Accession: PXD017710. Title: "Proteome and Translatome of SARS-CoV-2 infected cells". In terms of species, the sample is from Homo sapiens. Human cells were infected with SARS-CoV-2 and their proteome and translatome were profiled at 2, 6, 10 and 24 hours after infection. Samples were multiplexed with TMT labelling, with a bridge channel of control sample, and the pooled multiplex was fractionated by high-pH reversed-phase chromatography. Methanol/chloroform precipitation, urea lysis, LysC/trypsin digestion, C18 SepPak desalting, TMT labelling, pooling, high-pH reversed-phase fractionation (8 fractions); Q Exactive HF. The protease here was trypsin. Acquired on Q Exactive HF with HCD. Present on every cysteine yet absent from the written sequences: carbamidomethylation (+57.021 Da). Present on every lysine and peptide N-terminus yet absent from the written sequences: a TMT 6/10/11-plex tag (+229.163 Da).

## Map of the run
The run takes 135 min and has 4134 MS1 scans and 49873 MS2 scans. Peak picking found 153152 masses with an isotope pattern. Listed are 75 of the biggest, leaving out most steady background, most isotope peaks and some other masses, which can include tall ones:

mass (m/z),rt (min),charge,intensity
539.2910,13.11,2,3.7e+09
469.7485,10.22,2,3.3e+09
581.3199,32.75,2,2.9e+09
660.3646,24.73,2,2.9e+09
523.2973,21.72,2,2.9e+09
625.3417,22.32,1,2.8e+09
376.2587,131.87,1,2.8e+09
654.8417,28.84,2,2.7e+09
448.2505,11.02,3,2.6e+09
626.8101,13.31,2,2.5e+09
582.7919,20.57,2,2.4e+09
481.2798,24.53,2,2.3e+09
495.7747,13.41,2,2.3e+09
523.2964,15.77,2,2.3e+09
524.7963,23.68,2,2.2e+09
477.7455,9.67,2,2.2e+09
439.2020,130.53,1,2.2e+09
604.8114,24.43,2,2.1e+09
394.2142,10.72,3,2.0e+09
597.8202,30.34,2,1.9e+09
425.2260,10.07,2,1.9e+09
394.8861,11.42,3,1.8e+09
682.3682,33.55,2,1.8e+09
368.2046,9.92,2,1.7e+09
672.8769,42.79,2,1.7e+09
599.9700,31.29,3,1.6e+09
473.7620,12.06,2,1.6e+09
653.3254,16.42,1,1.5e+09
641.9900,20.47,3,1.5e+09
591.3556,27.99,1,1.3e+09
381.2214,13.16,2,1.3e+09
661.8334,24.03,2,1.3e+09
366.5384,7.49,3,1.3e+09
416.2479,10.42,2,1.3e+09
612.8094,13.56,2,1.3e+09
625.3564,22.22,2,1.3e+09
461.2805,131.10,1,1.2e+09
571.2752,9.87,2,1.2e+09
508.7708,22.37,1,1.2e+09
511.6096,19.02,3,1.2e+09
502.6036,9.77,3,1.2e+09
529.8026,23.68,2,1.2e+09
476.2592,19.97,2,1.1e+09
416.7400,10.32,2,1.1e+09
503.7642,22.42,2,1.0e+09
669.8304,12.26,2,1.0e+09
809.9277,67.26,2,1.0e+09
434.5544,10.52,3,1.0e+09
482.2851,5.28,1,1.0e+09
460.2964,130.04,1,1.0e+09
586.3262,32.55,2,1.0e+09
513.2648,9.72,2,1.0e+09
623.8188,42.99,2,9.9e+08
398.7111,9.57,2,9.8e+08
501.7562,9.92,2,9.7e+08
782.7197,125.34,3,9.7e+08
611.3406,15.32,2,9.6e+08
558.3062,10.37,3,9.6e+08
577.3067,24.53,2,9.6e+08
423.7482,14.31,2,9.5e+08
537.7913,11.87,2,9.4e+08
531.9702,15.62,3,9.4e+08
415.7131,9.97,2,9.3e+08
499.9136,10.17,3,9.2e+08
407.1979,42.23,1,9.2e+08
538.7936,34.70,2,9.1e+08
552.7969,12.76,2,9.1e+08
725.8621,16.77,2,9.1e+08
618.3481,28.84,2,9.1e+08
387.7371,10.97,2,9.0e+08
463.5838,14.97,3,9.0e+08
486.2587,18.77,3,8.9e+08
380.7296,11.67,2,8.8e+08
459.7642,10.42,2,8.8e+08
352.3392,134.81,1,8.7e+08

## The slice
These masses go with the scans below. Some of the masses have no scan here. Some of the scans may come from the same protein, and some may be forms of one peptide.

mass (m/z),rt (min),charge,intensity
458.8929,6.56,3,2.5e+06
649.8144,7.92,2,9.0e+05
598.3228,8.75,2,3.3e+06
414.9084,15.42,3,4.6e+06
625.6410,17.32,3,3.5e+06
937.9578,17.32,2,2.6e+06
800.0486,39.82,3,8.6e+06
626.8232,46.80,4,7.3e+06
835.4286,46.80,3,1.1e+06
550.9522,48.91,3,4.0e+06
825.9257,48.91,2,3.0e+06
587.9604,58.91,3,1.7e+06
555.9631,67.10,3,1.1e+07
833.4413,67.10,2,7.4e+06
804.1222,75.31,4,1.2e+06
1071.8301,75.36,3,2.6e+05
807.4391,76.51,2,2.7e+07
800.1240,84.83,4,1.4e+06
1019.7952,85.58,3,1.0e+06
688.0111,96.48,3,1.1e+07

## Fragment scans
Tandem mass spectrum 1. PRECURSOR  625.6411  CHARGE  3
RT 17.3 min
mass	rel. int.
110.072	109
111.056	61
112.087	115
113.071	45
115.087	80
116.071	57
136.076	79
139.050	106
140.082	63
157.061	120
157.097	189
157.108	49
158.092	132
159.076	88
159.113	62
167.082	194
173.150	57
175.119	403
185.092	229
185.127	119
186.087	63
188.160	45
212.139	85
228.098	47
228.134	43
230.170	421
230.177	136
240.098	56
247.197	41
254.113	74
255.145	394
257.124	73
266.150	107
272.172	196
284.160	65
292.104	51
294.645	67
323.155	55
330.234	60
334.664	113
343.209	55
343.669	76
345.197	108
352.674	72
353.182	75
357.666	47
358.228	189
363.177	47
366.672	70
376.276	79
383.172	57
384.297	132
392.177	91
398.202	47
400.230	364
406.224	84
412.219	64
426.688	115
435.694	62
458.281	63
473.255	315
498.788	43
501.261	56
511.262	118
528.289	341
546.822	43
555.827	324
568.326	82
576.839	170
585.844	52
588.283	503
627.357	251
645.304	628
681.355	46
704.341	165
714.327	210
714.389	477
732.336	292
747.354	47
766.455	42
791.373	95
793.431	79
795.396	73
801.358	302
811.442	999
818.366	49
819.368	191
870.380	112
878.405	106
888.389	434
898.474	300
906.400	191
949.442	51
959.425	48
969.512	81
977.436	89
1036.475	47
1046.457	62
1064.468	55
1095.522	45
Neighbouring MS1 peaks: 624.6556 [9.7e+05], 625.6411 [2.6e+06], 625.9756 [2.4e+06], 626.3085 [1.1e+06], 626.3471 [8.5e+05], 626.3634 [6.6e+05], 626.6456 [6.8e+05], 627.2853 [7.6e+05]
Proposed peptide: QDDGSSSASPSVQGAPR
ID confidence: almost certain, 99%
Lower-ranked matches: none found
Peak annotations: 112.09 (Imm-R-NH3) | 157.10 (SP-CO internal) | 157.11 (y1-H2O) | 158.09 (y1-NH3) | 159.08 (SA internal) | 167.08 (SP-H2O internal) | 175.12 (y1) | 185.09 (SP internal) | 186.09 (QG internal) | 228.13 (VQ internal) | 230.17 (tag ion) | 255.15 (y2-NH3) | 257.12 (QGA internal) | 266.15 (PSV-H2O internal) | 272.17 (y2) | 284.16 (PSV internal) | 330.23 (a1) | 343.21 (y3) | 358.23 (b1) | 400.23 (y4) | 406.22 (y8²⁺) | 412.22 (PSVQ internal) | 473.26 (b2) | 511.26 (y5-NH3) | 528.29 (y5) | 588.28 (b3) | 627.36 (y6) | 645.30 (b4) | 704.34 (a5) | 714.33 (b5-H2O) | 714.39 (y7) | 732.34 (b5) | 791.37 (a6) | 793.43 (y8-H2O) | 801.36 (b6-H2O) | 811.44 (y8) | 819.37 (b6) | 878.41 (a7) | 888.39 (b7-H2O) | 898.47 (y9) | 906.40 (b7) | 949.44 (a8) | 959.43 (b8-H2O) | 969.51 (y10) | 977.44 (b8) | 1036.48 (a9) | 1046.46 (b9-H2O) | 1064.47 (b9)

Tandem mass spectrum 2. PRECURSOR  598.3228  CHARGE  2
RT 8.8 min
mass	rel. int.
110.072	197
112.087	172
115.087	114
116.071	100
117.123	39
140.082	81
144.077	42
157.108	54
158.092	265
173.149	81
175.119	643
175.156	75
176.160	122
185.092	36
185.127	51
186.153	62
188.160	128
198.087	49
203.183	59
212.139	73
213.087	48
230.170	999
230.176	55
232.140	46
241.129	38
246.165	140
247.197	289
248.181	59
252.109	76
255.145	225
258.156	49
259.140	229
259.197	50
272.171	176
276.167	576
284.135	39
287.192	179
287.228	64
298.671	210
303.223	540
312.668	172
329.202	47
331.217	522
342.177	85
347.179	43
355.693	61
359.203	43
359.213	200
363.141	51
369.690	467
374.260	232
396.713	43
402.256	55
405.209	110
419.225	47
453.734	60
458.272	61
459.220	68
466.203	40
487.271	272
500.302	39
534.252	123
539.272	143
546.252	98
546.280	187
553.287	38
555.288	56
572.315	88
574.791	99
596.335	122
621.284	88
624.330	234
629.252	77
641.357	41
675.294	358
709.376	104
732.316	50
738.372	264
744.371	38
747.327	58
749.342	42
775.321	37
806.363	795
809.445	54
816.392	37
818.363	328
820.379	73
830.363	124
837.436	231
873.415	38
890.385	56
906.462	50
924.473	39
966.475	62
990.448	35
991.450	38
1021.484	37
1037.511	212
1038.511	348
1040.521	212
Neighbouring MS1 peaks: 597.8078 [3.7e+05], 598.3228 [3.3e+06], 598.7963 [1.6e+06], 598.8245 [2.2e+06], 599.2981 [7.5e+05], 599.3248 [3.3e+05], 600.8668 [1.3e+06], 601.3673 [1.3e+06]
Proposed peptide: EQHNVSPR
ID confidence: almost certain, 99%
Lower-ranked matches: none found
Peak annotations: 110.07 (Imm-H) | 112.09 (Imm-R-NH3) | 157.11 (y1-H2O) | 158.09 (y1-NH3) | 175.12 (y1) | 230.17 (tag ion) | 255.15 (y2-NH3) | 272.17 (y2) | 331.22 (a1) | 342.18 (y3-NH3) | 359.20 (y3) | 359.21 (b1) | 369.69 (b4²⁺) | 419.23 (b5²⁺) | 453.73 (b6-H2O²⁺) | 458.27 (y4) | 487.27 (b2) | 555.29 (y5-NH3) | 572.32 (y5) | 596.34 (a3) | 624.33 (b3) | 709.38 (y6) | 738.37 (b4) | 809.45 (a5) | 837.44 (b5) | 906.46 (b6-H2O) | 924.47 (b6)

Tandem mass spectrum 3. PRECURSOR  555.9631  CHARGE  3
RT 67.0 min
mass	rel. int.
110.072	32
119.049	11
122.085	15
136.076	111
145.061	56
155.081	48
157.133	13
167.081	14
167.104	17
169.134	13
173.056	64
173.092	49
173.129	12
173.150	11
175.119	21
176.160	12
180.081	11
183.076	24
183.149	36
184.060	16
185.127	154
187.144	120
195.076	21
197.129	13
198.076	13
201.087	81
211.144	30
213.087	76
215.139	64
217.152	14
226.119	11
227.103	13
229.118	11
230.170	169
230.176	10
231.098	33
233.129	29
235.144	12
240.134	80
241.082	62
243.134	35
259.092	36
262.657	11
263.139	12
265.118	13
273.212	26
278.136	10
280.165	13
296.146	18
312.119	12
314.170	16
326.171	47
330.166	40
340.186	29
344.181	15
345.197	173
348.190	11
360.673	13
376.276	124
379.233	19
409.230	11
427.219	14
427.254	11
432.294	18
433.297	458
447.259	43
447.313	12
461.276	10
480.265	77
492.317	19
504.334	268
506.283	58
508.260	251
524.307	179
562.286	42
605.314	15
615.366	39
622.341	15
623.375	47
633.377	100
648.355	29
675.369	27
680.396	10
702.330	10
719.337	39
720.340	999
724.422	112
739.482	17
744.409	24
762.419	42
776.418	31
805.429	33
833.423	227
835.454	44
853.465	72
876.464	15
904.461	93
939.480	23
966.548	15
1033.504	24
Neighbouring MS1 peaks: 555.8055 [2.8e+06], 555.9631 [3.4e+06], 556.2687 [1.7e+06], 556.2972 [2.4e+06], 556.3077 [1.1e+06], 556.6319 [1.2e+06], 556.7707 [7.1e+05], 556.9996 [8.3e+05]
Proposed peptide: DYPDLAEEAGK
ID confidence: almost certain, 99%
Lower-ranked matches: none found
Peak annotations: 136.08 (Imm-Y) | 157.13 (LA-CO internal) | 173.09 (AE-CO internal) | 183.08 (AE-H2O internal) | 185.13 (LA internal) | 201.09 (AE internal) | 213.09 (PD internal) | 217.15 (y2²⁺) | 229.12 (DL internal) | 230.17 (tag ion) | 231.10 (EE-CO internal) | 241.08 (EE-H2O internal) | 259.09 (EE internal) | 314.17 (LAE internal) | 326.17 (PDL internal) | 345.20 (b1) | 376.28 (y1) | 433.30 (y2) | 480.27 (a2) | 504.33 (y3) | 508.26 (b2) | 605.31 (b3) | 615.37 (y4-H2O) | 633.38 (y4) | 702.33 (b4-H2O) | 720.34 (b4) | 744.41 (y5-H2O) | 762.42 (y5) | 805.43 (a5) | 833.42 (b5) | 876.46 (a6) | 904.46 (b6) | 1033.50 (b7)

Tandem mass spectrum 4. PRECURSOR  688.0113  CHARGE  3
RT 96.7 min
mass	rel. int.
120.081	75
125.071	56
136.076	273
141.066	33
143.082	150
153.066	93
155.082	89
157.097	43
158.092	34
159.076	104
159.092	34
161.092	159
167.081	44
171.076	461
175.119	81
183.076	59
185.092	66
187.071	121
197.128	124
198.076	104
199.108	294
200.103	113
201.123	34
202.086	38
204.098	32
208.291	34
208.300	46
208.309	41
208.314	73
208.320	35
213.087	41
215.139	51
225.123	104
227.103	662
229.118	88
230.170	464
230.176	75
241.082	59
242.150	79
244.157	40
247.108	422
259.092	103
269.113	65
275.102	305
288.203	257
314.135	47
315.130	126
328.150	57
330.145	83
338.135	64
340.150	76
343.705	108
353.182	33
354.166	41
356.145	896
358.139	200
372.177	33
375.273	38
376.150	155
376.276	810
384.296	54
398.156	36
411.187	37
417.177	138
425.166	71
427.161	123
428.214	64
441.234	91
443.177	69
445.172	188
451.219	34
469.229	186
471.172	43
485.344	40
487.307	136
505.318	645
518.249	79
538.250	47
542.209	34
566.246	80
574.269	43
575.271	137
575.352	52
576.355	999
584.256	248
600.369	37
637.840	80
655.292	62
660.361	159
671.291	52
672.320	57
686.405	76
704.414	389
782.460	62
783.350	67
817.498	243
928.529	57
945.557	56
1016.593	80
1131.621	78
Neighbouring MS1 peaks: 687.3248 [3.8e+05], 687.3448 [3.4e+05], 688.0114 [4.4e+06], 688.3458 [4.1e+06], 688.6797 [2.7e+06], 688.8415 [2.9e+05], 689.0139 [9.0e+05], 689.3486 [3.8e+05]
Proposed peptide: no peptide assigned

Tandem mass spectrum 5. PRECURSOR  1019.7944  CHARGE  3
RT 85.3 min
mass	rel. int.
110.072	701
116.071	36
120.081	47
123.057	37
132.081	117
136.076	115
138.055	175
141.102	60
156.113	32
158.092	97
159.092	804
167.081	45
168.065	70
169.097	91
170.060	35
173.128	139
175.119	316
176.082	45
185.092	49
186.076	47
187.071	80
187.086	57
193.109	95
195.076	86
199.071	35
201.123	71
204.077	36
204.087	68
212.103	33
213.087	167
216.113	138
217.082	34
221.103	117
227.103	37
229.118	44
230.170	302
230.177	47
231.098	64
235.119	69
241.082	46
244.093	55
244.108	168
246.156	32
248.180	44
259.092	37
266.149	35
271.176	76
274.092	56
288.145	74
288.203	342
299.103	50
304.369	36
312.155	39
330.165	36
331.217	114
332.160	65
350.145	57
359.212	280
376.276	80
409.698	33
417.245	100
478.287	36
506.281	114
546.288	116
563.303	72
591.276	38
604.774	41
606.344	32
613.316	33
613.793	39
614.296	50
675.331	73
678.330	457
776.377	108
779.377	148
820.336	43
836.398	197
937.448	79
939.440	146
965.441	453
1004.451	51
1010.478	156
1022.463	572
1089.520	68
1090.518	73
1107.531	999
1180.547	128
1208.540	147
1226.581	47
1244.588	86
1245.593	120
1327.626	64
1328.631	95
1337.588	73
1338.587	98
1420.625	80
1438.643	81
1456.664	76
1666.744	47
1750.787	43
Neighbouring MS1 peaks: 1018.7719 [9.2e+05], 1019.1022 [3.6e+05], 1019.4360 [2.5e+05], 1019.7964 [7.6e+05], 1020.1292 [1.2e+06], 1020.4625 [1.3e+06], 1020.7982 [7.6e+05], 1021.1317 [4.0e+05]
Proposed peptide: EFGDTGEGWETVEM(ox)HPAYTEEELR
ID confidence: almost certain, 99%
Lower-ranked matches: none found
Peak annotations: 110.07 (Imm-H) | 120.08 (Imm-F) | 136.08 (Imm-Y) | 141.10 (PA-CO internal) | 158.09 (y1-NH3) | 159.09 (Imm-W) | 169.10 (PA internal) | 173.13 (TV-CO internal) | 175.12 (y1) | 187.07 (GE internal) | 199.07 (DT-H2O internal) | 201.12 (TV internal) | 213.09 (ET-H2O internal) | 216.11 (GW-CO internal) | 217.08 (DT internal) | 229.12 (VE internal) | 230.17 (tag ion) | 231.10 (ET internal) | 235.12 (HP internal) | 241.08 (EE-H2O internal) | 244.09 (GEG internal) | 244.11 (GW internal) | 259.09 (EE internal) | 271.18 (y2-NH3) | 288.20 (y2) | 312.16 (ETV-H2O internal) | 330.17 (ETV internal) | 331.22 (a1) | 332.16 (PAY internal) | 359.21 (b1) | 417.25 (y3) | 478.29 (a2) | 506.28 (b2) | 546.29 (y4) | 563.30 (b3) | 613.79 (y10-H2O²⁺) | 614.30 (y10-H2O²⁺ isotope) | 675.33 (y5) | 678.33 (b4) | 776.38 (y6) | 779.38 (b5) | 836.40 (b6) | 937.45 (a7) | 939.44 (y7) | 965.44 (b7) | 1004.45 (b8-H2O) | 1010.48 (y8) | 1022.46 (b8) | 1089.52 (y9-H2O) | 1090.52 (y9-H2O isotope) | 1107.53 (y9) | 1180.55 (a9) | 1208.54 (b9) | 1226.58 (y10-H2O) | 1244.59 (y10) | 1245.59 (y10 isotope) | 1327.63 (y11-CH4SO) | 1328.63 (y11-CH4SO isotope) | 1337.59 (b10) | 1338.59 (b10 isotope) | 1420.63 (b11-H2O) | 1438.64 (b11) | 1456.66 (y12-CH4SO) | 1666.74 (b13)

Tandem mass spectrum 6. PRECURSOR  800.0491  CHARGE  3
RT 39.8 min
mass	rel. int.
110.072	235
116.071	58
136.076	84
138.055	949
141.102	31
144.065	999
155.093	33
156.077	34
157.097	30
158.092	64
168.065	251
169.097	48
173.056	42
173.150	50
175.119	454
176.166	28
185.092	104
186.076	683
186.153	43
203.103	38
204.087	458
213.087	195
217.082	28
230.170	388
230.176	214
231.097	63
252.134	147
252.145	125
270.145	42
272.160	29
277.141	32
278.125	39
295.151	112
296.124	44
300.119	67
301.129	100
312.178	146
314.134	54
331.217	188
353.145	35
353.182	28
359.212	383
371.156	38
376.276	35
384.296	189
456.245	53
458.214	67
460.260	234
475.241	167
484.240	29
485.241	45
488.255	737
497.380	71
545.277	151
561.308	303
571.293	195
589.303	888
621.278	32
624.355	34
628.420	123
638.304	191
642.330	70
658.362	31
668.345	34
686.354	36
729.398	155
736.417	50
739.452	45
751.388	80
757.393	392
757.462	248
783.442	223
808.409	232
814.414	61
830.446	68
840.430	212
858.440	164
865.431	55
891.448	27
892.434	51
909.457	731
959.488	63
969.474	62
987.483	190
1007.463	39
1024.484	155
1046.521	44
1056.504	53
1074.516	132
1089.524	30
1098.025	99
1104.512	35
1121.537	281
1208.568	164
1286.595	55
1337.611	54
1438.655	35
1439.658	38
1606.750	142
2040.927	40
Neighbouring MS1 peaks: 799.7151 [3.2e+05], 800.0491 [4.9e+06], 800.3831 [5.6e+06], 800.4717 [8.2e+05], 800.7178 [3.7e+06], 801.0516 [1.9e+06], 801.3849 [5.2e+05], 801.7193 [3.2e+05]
Proposed peptide: EETPATESPDTGLYYHR, carrying O-linked sugar of composition HexNAc1 (+203.079 Da) at an undetermined site
ID confidence: highly likely, 90%
Lower-ranked matches: none found
Peak annotations: 110.07 (Imm-H) | 136.08 (Imm-Y) | 138.06 (oxonium HexNAc fragment) | 141.10 (PA-CO internal) | 144.07 (oxonium HexNAc fragment) | 157.10 (SP-CO internal) | 158.09 (y1-NH3) | 168.07 (oxonium HexNAc-2H2O) | 169.10 (PA internal) | 175.12 (y1) | 185.09 (SP internal) | 186.08 (oxonium HexNAc-H2O) | 203.10 (ET-CO internal) | 204.09 (oxonium HexNAc) | 213.09 (PD internal) | 217.08 (ES internal) | 230.17 (tag ion) | 231.10 (ET internal) | 252.13 (TPA-H2O internal) | 270.15 (TPA internal) | 272.16 (TGL internal) | 295.15 (y2-NH3) | 296.12 (ESP-H2O internal) | 300.12 (SPD internal) | 301.13 (YH internal) | 312.18 (y2) | 314.13 (ESP internal) | 331.22 (a1) | 359.21 (b1) | 371.16 (PDTG internal) | 458.21 (y3-NH3) | 460.26 (a2) | 475.24 (y3) | 484.24 (PDTGL internal) | 488.26 (b2) | 561.31 (a3) | 571.29 (b3-H2O) | 589.30 (b3) | 621.28 (y4-NH3) | 638.30 (y4) | 658.36 (a4) | 668.35 (b4-H2O) | 686.35 (b4) | 729.40 (a5) | 751.39 (y5) | 757.39 (b5) | 808.41 (y6) | 830.45 (a6) | 840.43 (b6-H2O) | 858.44 (b6) | 891.45 (y7-H2O) | 892.43 (y7-NH3) | 909.46 (y7) | 959.49 (a7) | 969.47 (b7-H2O) | 987.48 (b7) | 1007.46 (y8-NH3) | 1024.48 (y8) | 1046.52 (a8) | 1056.50 (b8-H2O) | 1074.52 (b8) | 1098.03 (Y0²⁺) | 1104.51 (y9-NH3) | 1121.54 (y9) | 1208.57 (y10) | 1286.60 (b10) | 1337.61 (y11) | 1438.66 (y12) | 1439.66 (y12 isotope) | 1606.75 (y14)

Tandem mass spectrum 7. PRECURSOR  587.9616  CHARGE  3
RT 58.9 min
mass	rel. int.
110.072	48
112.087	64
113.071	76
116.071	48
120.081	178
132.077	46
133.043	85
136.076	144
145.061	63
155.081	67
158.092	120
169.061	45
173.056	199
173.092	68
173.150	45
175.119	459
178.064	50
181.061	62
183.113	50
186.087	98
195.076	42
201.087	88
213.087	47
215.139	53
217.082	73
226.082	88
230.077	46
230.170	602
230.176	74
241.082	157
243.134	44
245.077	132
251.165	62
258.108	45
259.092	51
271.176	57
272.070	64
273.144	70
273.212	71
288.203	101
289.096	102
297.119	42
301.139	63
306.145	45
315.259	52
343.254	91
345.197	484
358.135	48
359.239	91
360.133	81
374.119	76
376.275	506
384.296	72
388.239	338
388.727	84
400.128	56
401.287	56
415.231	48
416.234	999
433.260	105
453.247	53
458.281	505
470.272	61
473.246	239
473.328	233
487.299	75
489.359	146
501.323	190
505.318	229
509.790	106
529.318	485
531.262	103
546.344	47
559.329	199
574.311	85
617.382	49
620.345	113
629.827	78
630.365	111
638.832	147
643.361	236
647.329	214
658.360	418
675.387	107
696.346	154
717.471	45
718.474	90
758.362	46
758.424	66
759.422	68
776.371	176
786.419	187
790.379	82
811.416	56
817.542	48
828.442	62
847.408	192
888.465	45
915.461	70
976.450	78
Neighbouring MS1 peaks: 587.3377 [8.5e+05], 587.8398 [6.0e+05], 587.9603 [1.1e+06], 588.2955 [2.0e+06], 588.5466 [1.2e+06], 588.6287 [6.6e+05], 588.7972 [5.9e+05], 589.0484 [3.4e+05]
Proposed peptide: LDEAQEAECQALR
ID confidence: highly likely, 95%
Lower-ranked matches: none found
Peak annotations: 112.09 (Imm-R-NH3) | 133.04 (Imm-C(cam)) | 158.09 (y1-NH3) | 175.12 (y1) | 230.17 (tag ion) | 271.18 (y2-NH3) | 288.20 (y2) | 315.26 (a1) | 343.25 (b1) | 359.24 (y3) | 360.13 (CQA internal) | 458.28 (b2) | 470.27 (y4-NH3) | 487.30 (y4) | 559.33 (a3) | 630.37 (a4) | 647.33 (y5) | 658.36 (b4) | 758.36 (y6-H2O) | 758.42 (a5) | 776.37 (y6) | 786.42 (b5) | 847.41 (y7) | 915.46 (b6) | 976.45 (y8)

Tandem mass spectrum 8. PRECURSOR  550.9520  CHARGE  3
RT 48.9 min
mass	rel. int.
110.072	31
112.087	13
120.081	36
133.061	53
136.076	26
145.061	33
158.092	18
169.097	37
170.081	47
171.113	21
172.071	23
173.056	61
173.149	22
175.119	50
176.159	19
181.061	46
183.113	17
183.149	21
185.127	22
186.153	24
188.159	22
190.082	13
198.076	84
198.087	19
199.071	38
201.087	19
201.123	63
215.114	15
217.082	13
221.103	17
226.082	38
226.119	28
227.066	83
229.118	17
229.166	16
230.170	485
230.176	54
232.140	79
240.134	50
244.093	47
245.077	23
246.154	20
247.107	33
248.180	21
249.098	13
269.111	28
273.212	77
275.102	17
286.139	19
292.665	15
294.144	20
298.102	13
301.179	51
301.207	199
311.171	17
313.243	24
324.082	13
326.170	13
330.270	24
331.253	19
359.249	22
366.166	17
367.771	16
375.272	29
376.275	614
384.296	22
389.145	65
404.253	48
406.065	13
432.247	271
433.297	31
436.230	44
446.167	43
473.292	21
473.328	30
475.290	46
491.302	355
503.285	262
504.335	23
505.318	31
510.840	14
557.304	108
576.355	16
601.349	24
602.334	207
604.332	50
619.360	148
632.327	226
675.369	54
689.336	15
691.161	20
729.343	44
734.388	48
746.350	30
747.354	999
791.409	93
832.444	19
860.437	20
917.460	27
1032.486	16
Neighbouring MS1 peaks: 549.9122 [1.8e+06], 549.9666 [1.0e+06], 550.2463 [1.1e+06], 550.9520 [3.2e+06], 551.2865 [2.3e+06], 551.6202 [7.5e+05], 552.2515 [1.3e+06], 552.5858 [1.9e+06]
Proposed peptide: AMAEDLGDQDK
ID confidence: almost certain, 99%
Lower-ranked matches: none found
Peak annotations: 145.06 (GD-CO internal) | 171.11 (LG internal) | 173.06 (GD internal) | 201.09 (AE internal) | 201.12 (DL-CO internal) | 217.08 (ED-CO internal) | 227.07 (ED-H2O internal) | 229.12 (DL internal) | 230.17 (tag ion) | 244.09 (DQ internal) | 245.08 (ED internal) | 246.15 (y2²⁺) | 273.21 (a1) | 286.14 (DLG internal) | 301.18 (y3-H2O²⁺) | 301.21 (b1) | 359.25 (y1-NH3) | 376.28 (y1) | 404.25 (a2) | 432.25 (b2) | 473.29 (y2-H2O) | 475.29 (a3) | 491.30 (y2) | 503.29 (b3) | 601.35 (y3-H2O) | 602.33 (y3-NH3) | 604.33 (a4) | 619.36 (y3) | 632.33 (b4) | 729.34 (b5-H2O) | 734.39 (y4) | 747.35 (b5) | 791.41 (y5) | 832.44 (a6) | 860.44 (b6) | 917.46 (b7) | 1032.49 (b8)

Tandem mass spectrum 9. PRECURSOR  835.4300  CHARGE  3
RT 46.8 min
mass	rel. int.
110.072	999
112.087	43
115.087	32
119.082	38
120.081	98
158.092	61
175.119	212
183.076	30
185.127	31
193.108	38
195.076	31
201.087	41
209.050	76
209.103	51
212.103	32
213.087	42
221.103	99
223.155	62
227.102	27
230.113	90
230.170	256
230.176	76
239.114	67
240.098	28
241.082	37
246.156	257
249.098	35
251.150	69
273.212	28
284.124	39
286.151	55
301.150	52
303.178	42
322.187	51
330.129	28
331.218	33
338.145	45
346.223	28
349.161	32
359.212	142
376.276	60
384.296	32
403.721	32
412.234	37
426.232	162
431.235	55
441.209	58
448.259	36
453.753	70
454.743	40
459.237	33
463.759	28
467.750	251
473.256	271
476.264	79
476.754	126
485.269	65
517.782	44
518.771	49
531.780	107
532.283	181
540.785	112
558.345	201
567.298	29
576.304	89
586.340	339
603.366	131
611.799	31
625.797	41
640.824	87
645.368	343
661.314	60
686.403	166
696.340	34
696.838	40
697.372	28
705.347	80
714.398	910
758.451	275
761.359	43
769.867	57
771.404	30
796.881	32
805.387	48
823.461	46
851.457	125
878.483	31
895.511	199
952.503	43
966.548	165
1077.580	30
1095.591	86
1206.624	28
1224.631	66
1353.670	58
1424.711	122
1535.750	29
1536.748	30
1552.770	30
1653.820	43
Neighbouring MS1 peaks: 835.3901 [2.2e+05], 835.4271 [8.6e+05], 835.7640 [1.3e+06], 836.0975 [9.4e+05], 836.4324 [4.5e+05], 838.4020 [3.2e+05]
Proposed peptide: ENLQHTQAEEEAHLLTQQR
ID confidence: almost certain, 99%
Lower-ranked matches: none found
Peak annotations: 110.07 (Imm-H) | 112.09 (Imm-R-NH3) | 158.09 (y1-NH3) | 175.12 (y1) | 183.08 (AE-H2O internal) | 201.09 (AE internal) | 209.10 (AH internal) | 212.10 (TQ-H2O internal) | 221.10 (HT-H2O internal) | 223.16 (HL-CO internal) | 230.11 (TQ internal) | 230.17 (tag ion) | 239.11 (HT internal) | 251.15 (HL internal) | 286.15 (y2-NH3) | 301.15 (TQA internal) | 303.18 (y2) | 322.19 (AHL internal) | 330.13 (AEE internal) | 331.22 (a1) | 338.15 (EAH internal) | 359.21 (b1) | 426.23 (b5²⁺) | 431.24 (y3) | 448.26 (y7²⁺) | 467.75 (b6-H2O²⁺) | 473.26 (b2) | 476.75 (b6²⁺) | 531.78 (b7-H2O²⁺) | 532.28 (y4) | 540.79 (b7²⁺) | 558.35 (a3) | 567.30 (b8-H2O²⁺) | 576.30 (b8²⁺) | 586.34 (b3) | 640.82 (b9²⁺) | 645.37 (y5) | 686.40 (a4) | 696.34 (b10-H2O²⁺) | 696.84 (b10-NH3²⁺) | 697.37 (b4-NH3) | 705.35 (b10²⁺) | 714.40 (b4) | 758.45 (y6) | 761.36 (b11-NH3²⁺) | 769.87 (b11²⁺) | 805.39 (b12²⁺) | 823.46 (a5) | 851.46 (b5) | 878.48 (y7-NH3) | 895.51 (y7) | 952.50 (b6) | 966.55 (y8) | 1077.58 (y9-H2O) | 1095.59 (y9) | 1206.62 (y10-H2O) | 1224.63 (y10) | 1353.67 (y11) | 1424.71 (y12) | 1535.75 (y13-NH3) | 1536.75 (y13-NH3 isotope) | 1552.77 (y13) | 1653.82 (y14)

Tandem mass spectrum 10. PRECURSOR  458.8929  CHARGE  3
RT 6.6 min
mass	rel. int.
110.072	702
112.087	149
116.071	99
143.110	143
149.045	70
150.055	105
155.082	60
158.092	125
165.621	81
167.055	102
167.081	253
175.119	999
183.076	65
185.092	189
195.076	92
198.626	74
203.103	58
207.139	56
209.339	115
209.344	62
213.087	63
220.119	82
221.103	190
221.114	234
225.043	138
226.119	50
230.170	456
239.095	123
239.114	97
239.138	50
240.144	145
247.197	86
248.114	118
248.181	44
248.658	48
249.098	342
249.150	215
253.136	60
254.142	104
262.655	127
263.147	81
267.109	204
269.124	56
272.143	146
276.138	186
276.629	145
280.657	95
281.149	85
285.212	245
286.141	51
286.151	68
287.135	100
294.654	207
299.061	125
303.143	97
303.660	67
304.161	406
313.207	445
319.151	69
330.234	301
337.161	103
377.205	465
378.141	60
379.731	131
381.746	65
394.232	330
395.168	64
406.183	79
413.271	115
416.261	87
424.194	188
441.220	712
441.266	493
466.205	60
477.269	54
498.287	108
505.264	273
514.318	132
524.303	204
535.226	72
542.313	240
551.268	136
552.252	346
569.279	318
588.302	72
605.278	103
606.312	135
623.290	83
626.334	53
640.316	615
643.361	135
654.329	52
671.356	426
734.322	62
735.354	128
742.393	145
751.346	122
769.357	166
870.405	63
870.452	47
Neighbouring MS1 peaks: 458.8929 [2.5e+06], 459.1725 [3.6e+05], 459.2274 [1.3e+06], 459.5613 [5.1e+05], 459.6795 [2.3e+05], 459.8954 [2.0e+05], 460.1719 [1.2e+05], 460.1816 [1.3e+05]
Proposed peptide: M(ox)QTEAQHER
ID confidence: almost certain, 99%
Lower-ranked matches: none found
Peak annotations: 110.07 (Imm-H) | 112.09 (Imm-R-NH3) | 158.09 (y1-NH3) | 175.12 (y1) | 221.11 (y3²⁺) | 230.17 (tag ion) | 239.11 (HE-CO internal) | 249.10 (HE-H2O internal) | 267.11 (HE internal) | 276.14 (y4-H2O²⁺) | 276.63 (y4-NH3²⁺) | 286.15 (y2-H2O) | 287.14 (y2-NH3) | 304.16 (y2) | 337.16 (AQH internal) | 377.21 (b1) | 395.17 (QHE internal) | 424.19 (y3-NH3) | 441.22 (y3) | 441.27 (b2-CH4SO) | 466.21 (EAQH internal) | 477.27 (a2) | 505.26 (b2) | 542.31 (b3-CH4SO) | 551.27 (y4-H2O) | 552.25 (y4-NH3) | 569.28 (y4) | 588.30 (b3-H2O) | 606.31 (b3) | 623.29 (y5-NH3) | 640.32 (y5) | 671.36 (b4-CH4SO) | 735.35 (b4) | 742.39 (b5-CH4SO) | 751.35 (y6-H2O) | 769.36 (y6) | 870.41 (y7) | 870.45 (b6-CH4SO)

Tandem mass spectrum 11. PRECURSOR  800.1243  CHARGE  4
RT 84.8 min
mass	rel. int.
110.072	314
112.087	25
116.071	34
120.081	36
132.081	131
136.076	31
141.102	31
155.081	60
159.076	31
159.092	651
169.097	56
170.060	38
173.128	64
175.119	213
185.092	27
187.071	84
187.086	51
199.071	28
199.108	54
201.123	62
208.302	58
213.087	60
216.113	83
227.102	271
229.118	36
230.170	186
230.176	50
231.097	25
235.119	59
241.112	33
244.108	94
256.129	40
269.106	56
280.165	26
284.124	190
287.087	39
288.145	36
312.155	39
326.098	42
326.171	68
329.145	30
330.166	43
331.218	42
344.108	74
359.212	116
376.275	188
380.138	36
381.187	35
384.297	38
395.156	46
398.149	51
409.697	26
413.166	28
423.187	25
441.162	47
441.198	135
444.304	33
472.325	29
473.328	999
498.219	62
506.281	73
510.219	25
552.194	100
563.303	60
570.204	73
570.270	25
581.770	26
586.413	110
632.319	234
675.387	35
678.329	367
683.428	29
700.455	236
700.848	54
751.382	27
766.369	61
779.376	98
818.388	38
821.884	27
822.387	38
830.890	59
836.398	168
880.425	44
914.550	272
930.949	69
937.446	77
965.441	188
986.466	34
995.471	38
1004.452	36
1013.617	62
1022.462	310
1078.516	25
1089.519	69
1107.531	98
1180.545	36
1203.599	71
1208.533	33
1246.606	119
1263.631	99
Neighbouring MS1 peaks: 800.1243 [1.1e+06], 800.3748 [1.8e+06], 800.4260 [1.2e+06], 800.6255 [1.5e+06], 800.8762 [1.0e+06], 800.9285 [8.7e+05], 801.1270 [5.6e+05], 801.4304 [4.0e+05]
Relative to scan 5, the neutral mass is about 140.11 Da heavier. Recurring here: scan 5's b3, b4, b5, b6, b7, b8, b9 and y1.
Proposed peptide: EFGDTGEGWETVEMHPAYTEEELRR
ID confidence: almost certain, 99%
Lower-ranked matches: none found
Peak annotations: 110.07 (Imm-H) | 112.09 (Imm-R-NH3) | 120.08 (Imm-F) | 136.08 (Imm-Y) | 141.10 (PA-CO internal) | 159.08 (TG internal) | 159.09 (Imm-W) | 169.10 (PA internal) | 173.13 (TV-CO internal) | 175.12 (y1) | 187.07 (GE internal) | 201.12 (TV internal) | 213.09 (ET-H2O internal) | 216.11 (GW-CO internal) | 229.12 (VE internal) | 230.17 (tag ion) | 231.10 (ET internal) | 235.12 (HP internal) | 241.11 (MH-CO internal) | 244.11 (GW internal) | 269.11 (MH internal) | 312.16 (ETV-H2O internal) | 330.17 (ETV internal) | 331.22 (y2) | 359.21 (b1) | 380.14 (EMH-H2O internal) | 398.15 (EMH internal) | 444.30 (y3) | 506.28 (b2) | 563.30 (b3) | 632.32 (y10²⁺) | 678.33 (b4) | 700.85 (y11²⁺) | 751.38 (a5) | 766.37 (y12²⁺) | 779.38 (b5) | 818.39 (b6-H2O) | 821.88 (y13-H2O²⁺) | 822.39 (y13-H2O²⁺ isotope) | 830.89 (y13²⁺) | 836.40 (b6) | 880.43 (y14²⁺) | 930.95 (y15²⁺) | 937.45 (a7) | 965.44 (b7) | 986.47 (y16-H2O²⁺) | 995.47 (y16²⁺) | 1004.45 (b8-H2O) | 1022.46 (b8) | 1078.52 (y8-NH3) | 1180.55 (a9) | 1208.53 (b9) | 1246.61 (y10-NH3) | 1263.63 (y10)

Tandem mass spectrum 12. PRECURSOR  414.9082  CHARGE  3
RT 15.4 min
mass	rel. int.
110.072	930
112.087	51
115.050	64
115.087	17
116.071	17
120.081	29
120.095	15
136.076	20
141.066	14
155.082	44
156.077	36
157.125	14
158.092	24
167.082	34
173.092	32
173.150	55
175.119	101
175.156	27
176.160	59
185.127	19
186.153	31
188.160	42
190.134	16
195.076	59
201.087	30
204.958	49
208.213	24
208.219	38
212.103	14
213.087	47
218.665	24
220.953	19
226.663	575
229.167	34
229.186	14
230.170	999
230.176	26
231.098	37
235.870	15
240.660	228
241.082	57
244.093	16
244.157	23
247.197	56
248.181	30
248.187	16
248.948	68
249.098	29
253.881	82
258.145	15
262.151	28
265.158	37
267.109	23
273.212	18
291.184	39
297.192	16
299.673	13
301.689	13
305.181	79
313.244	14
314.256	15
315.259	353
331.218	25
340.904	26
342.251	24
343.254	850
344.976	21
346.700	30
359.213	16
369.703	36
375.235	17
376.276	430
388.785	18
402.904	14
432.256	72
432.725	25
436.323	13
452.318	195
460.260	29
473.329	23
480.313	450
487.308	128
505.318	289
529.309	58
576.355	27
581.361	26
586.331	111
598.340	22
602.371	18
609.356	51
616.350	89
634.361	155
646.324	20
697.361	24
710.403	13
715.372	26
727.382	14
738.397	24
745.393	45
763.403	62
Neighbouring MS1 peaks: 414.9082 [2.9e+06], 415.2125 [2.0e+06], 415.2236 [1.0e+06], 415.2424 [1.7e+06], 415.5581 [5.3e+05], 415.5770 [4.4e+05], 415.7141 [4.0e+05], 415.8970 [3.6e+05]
Proposed peptide: GPAPGEEK
ID confidence: less likely, 35%
Lower-ranked matches: none found
Peak annotations: 230.17 (tag ion) | 244.16 (y2-H2O²⁺) | 376.28 (y1) | 487.31 (y2-H2O) | 505.32 (y2) | 581.36 (a5) | 609.36 (b5) | 616.35 (y3-H2O) | 634.36 (y3) | 710.40 (a6) | 738.40 (b6)

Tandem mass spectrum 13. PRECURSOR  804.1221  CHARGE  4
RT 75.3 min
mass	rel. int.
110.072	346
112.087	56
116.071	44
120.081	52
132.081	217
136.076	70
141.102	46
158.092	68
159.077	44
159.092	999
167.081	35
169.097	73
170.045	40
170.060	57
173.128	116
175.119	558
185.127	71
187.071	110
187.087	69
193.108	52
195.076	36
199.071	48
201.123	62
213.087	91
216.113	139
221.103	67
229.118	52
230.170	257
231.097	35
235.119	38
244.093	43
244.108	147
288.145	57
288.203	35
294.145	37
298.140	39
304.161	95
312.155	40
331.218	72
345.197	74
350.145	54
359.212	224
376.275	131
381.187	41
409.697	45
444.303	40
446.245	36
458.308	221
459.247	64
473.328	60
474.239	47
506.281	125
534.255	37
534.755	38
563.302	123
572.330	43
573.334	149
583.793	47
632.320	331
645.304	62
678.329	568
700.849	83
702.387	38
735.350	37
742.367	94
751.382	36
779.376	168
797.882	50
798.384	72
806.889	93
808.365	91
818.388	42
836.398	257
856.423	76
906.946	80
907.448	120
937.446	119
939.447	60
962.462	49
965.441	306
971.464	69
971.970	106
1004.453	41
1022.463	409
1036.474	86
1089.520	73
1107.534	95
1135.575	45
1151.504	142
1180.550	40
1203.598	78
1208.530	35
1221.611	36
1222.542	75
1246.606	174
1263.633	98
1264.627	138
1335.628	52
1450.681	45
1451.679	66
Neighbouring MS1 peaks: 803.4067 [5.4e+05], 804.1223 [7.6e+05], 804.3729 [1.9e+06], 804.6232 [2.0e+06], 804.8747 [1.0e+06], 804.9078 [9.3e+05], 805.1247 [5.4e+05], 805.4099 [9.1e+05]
Against scan 11, this peptide measures about 15.99 Da heavier. Recurring here: scan 11's b7, b8, y1, y2, y3, y10, y10²⁺ and y11²⁺.
Proposed peptide: EFGDTGEGWETVEM(ox)HPAYTEEELRR
ID confidence: almost certain, 98%
Lower-ranked matches: none found
Peak annotations: 110.07 (Imm-H) | 112.09 (Imm-R-NH3) | 120.08 (Imm-F) | 136.08 (Imm-Y) | 141.10 (PA-CO internal) | 158.09 (y1-NH3) | 159.08 (TG internal) | 159.09 (Imm-W) | 169.10 (PA internal) | 173.13 (TV-CO internal) | 175.12 (y1) | 187.07 (GE internal) | 201.12 (TV internal) | 213.09 (ET-H2O internal) | 216.11 (GW-CO internal) | 229.12 (VE internal) | 230.17 (tag ion) | 231.10 (ET internal) | 235.12 (HP internal) | 244.09 (GEG internal) | 244.11 (GW internal) | 331.22 (y2) | 359.21 (b1) | 444.30 (y3) | 506.28 (b2) | 563.30 (b3) | 583.79 (y9²⁺) | 632.32 (y10²⁺) | 678.33 (b4) | 700.85 (y11²⁺) | 702.39 (y5) | 751.38 (a5) | 779.38 (b5) | 818.39 (b6-H2O) | 836.40 (b6) | 937.45 (a7) | 965.44 (b7) | 1004.45 (b8-H2O) | 1022.46 (b8) | 1246.61 (y10-NH3) | 1263.63 (y10) | 1264.63 (y10 isotope)
Further peaks fit a co-eluting peptide: DEGNYLDDALVR, 2+, precursor 804.91. Ions: 458.31 (y4) | 474.24 (b2) | 573.33 (y5) | 645.30 (b4) | 808.37 (b5) | 1036.47 (b7) | 1135.58 (y10) | 1151.50 (b8) | 1222.54 (b9) | 1335.63 (b10)

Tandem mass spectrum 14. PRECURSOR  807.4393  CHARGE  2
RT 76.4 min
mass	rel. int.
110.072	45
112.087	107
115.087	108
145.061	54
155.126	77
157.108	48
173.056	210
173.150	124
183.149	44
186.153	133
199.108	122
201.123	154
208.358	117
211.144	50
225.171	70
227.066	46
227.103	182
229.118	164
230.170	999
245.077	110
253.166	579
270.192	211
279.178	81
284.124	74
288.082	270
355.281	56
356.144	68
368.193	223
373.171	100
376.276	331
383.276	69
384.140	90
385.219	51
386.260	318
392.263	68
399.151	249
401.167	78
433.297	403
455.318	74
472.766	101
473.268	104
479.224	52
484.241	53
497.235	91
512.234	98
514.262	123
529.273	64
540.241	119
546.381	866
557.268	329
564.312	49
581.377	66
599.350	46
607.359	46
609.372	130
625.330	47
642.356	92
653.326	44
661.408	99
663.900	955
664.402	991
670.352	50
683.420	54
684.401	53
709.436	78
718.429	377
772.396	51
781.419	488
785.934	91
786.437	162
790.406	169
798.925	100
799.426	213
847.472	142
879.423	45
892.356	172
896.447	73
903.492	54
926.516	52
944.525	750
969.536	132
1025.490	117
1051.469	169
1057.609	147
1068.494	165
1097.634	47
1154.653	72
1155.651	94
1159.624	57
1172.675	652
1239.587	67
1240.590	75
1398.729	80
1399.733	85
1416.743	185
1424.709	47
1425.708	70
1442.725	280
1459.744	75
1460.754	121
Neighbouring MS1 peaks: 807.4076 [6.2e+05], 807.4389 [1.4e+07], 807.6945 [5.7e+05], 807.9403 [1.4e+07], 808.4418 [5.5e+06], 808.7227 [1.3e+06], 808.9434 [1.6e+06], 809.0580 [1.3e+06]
Proposed peptide: no reliable match

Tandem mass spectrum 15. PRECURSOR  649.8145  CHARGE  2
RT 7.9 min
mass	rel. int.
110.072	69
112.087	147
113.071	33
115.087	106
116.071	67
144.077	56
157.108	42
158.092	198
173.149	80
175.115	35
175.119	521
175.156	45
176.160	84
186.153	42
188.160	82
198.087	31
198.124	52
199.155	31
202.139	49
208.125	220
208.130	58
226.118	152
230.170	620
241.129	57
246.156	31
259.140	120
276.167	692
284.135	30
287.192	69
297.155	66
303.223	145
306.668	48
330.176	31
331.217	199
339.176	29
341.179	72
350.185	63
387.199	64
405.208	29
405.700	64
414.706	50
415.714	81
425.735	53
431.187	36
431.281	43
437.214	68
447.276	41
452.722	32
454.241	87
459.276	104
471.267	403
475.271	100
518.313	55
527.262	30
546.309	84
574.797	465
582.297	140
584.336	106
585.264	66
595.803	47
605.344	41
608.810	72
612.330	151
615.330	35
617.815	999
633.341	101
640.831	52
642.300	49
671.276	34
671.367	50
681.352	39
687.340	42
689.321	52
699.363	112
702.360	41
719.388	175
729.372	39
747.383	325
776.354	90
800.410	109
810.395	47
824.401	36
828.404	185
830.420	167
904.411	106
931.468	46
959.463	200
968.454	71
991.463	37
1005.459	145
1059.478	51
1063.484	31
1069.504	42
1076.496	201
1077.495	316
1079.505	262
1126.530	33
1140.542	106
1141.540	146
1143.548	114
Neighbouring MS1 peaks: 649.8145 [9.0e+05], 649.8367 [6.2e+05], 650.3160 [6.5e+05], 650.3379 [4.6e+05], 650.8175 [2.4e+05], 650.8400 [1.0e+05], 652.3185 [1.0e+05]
Proposed peptide: TQSSNM(ox)ETR
ID confidence: almost certain, 99%
Lower-ranked matches: none found
Peak annotations: 112.09 (Imm-R-NH3) | 157.11 (y1-H2O) | 158.09 (y1-NH3) | 175.12 (y1) | 230.17 (tag ion) | 259.14 (y2-NH3) | 276.17 (y2) | 303.22 (a1) | 331.22 (b1) | 387.20 (y3-H2O) | 405.21 (y3) | 431.28 (a2) | 459.28 (b2) | 518.31 (a3) | 546.31 (b3) | 605.34 (a4) | 615.33 (b4-H2O) | 617.82 (parent-CH4SO²⁺) | 633.34 (b4) | 689.32 (y6-CH4SO) | 719.39 (a5) | 729.37 (b5-H2O) | 747.38 (b5) | 776.35 (y7-CH4SO) | 830.42 (b6-CH4SO) | 904.41 (y8-CH4SO) | 959.46 (b7-CH4SO) | 1005.46 (b7-H2O)

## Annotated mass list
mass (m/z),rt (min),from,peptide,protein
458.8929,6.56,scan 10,M(ox)QTEAQHER,TAOK3
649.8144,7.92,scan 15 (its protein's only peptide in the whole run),TQSSNM(ox)ETR,ELMO2 (rests on one peptide)
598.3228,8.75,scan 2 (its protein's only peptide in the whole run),EQHNVSPR,SLC26A2 (rests on one peptide)
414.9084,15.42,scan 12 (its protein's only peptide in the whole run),GPAPGEEK (only a guess),"ZNF263, if the peptide is right (rests on one peptide)"
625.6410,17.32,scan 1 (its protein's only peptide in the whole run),QDDGSSSASPSVQGAPR,WASH6P (rests on one peptide)
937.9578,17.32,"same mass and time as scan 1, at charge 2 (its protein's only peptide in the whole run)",QDDGSSSASPSVQGAPR,WASH6P (rests on one peptide)
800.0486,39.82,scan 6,"EETPATESPDTGLYYHR plus O-linked sugar of composition HexNAc1 (+203.079 Da), site not determined",NUCB1
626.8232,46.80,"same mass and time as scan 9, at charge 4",ENLQHTQAEEEAHLLTQQR,TAOK3
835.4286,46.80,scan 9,ENLQHTQAEEEAHLLTQQR,TAOK3
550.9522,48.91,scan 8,AMAEDLGDQDK,RTF1
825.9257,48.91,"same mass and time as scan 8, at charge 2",AMAEDLGDQDK,RTF1
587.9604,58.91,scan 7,LDEAQEAECQALR,TAOK3
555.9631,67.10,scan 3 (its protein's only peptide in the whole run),DYPDLAEEAGK,SCP2 (rests on one peptide)
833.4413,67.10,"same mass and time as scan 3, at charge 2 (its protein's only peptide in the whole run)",DYPDLAEEAGK,SCP2 (rests on one peptide)
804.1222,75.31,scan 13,EFGDTGEGWETVEM(ox)HPAYTEEELRR,NUCB1
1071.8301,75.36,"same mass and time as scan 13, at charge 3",EFGDTGEGWETVEM(ox)HPAYTEEELRR,NUCB1
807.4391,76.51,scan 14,unassigned,-
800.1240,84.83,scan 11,EFGDTGEGWETVEMHPAYTEEELRR,NUCB1
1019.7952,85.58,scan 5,EFGDTGEGWETVEM(ox)HPAYTEEELR,NUCB1
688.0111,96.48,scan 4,unassigned,-

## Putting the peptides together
- Scans 5, 6, 11 and 13: 3 peptides of Nucleobindin-1 (NUCB1, Q02818). These scans cover residues 37-53 and 325-349 of its 461 residues.
- Scans 7, 9 and 10: 3 peptides of Serine/threonine-protein kinase TAO3 (TAOK3, Q9H2K8). These scans cover residues 587-605, 787-799 and 818-826 of its 898 residues.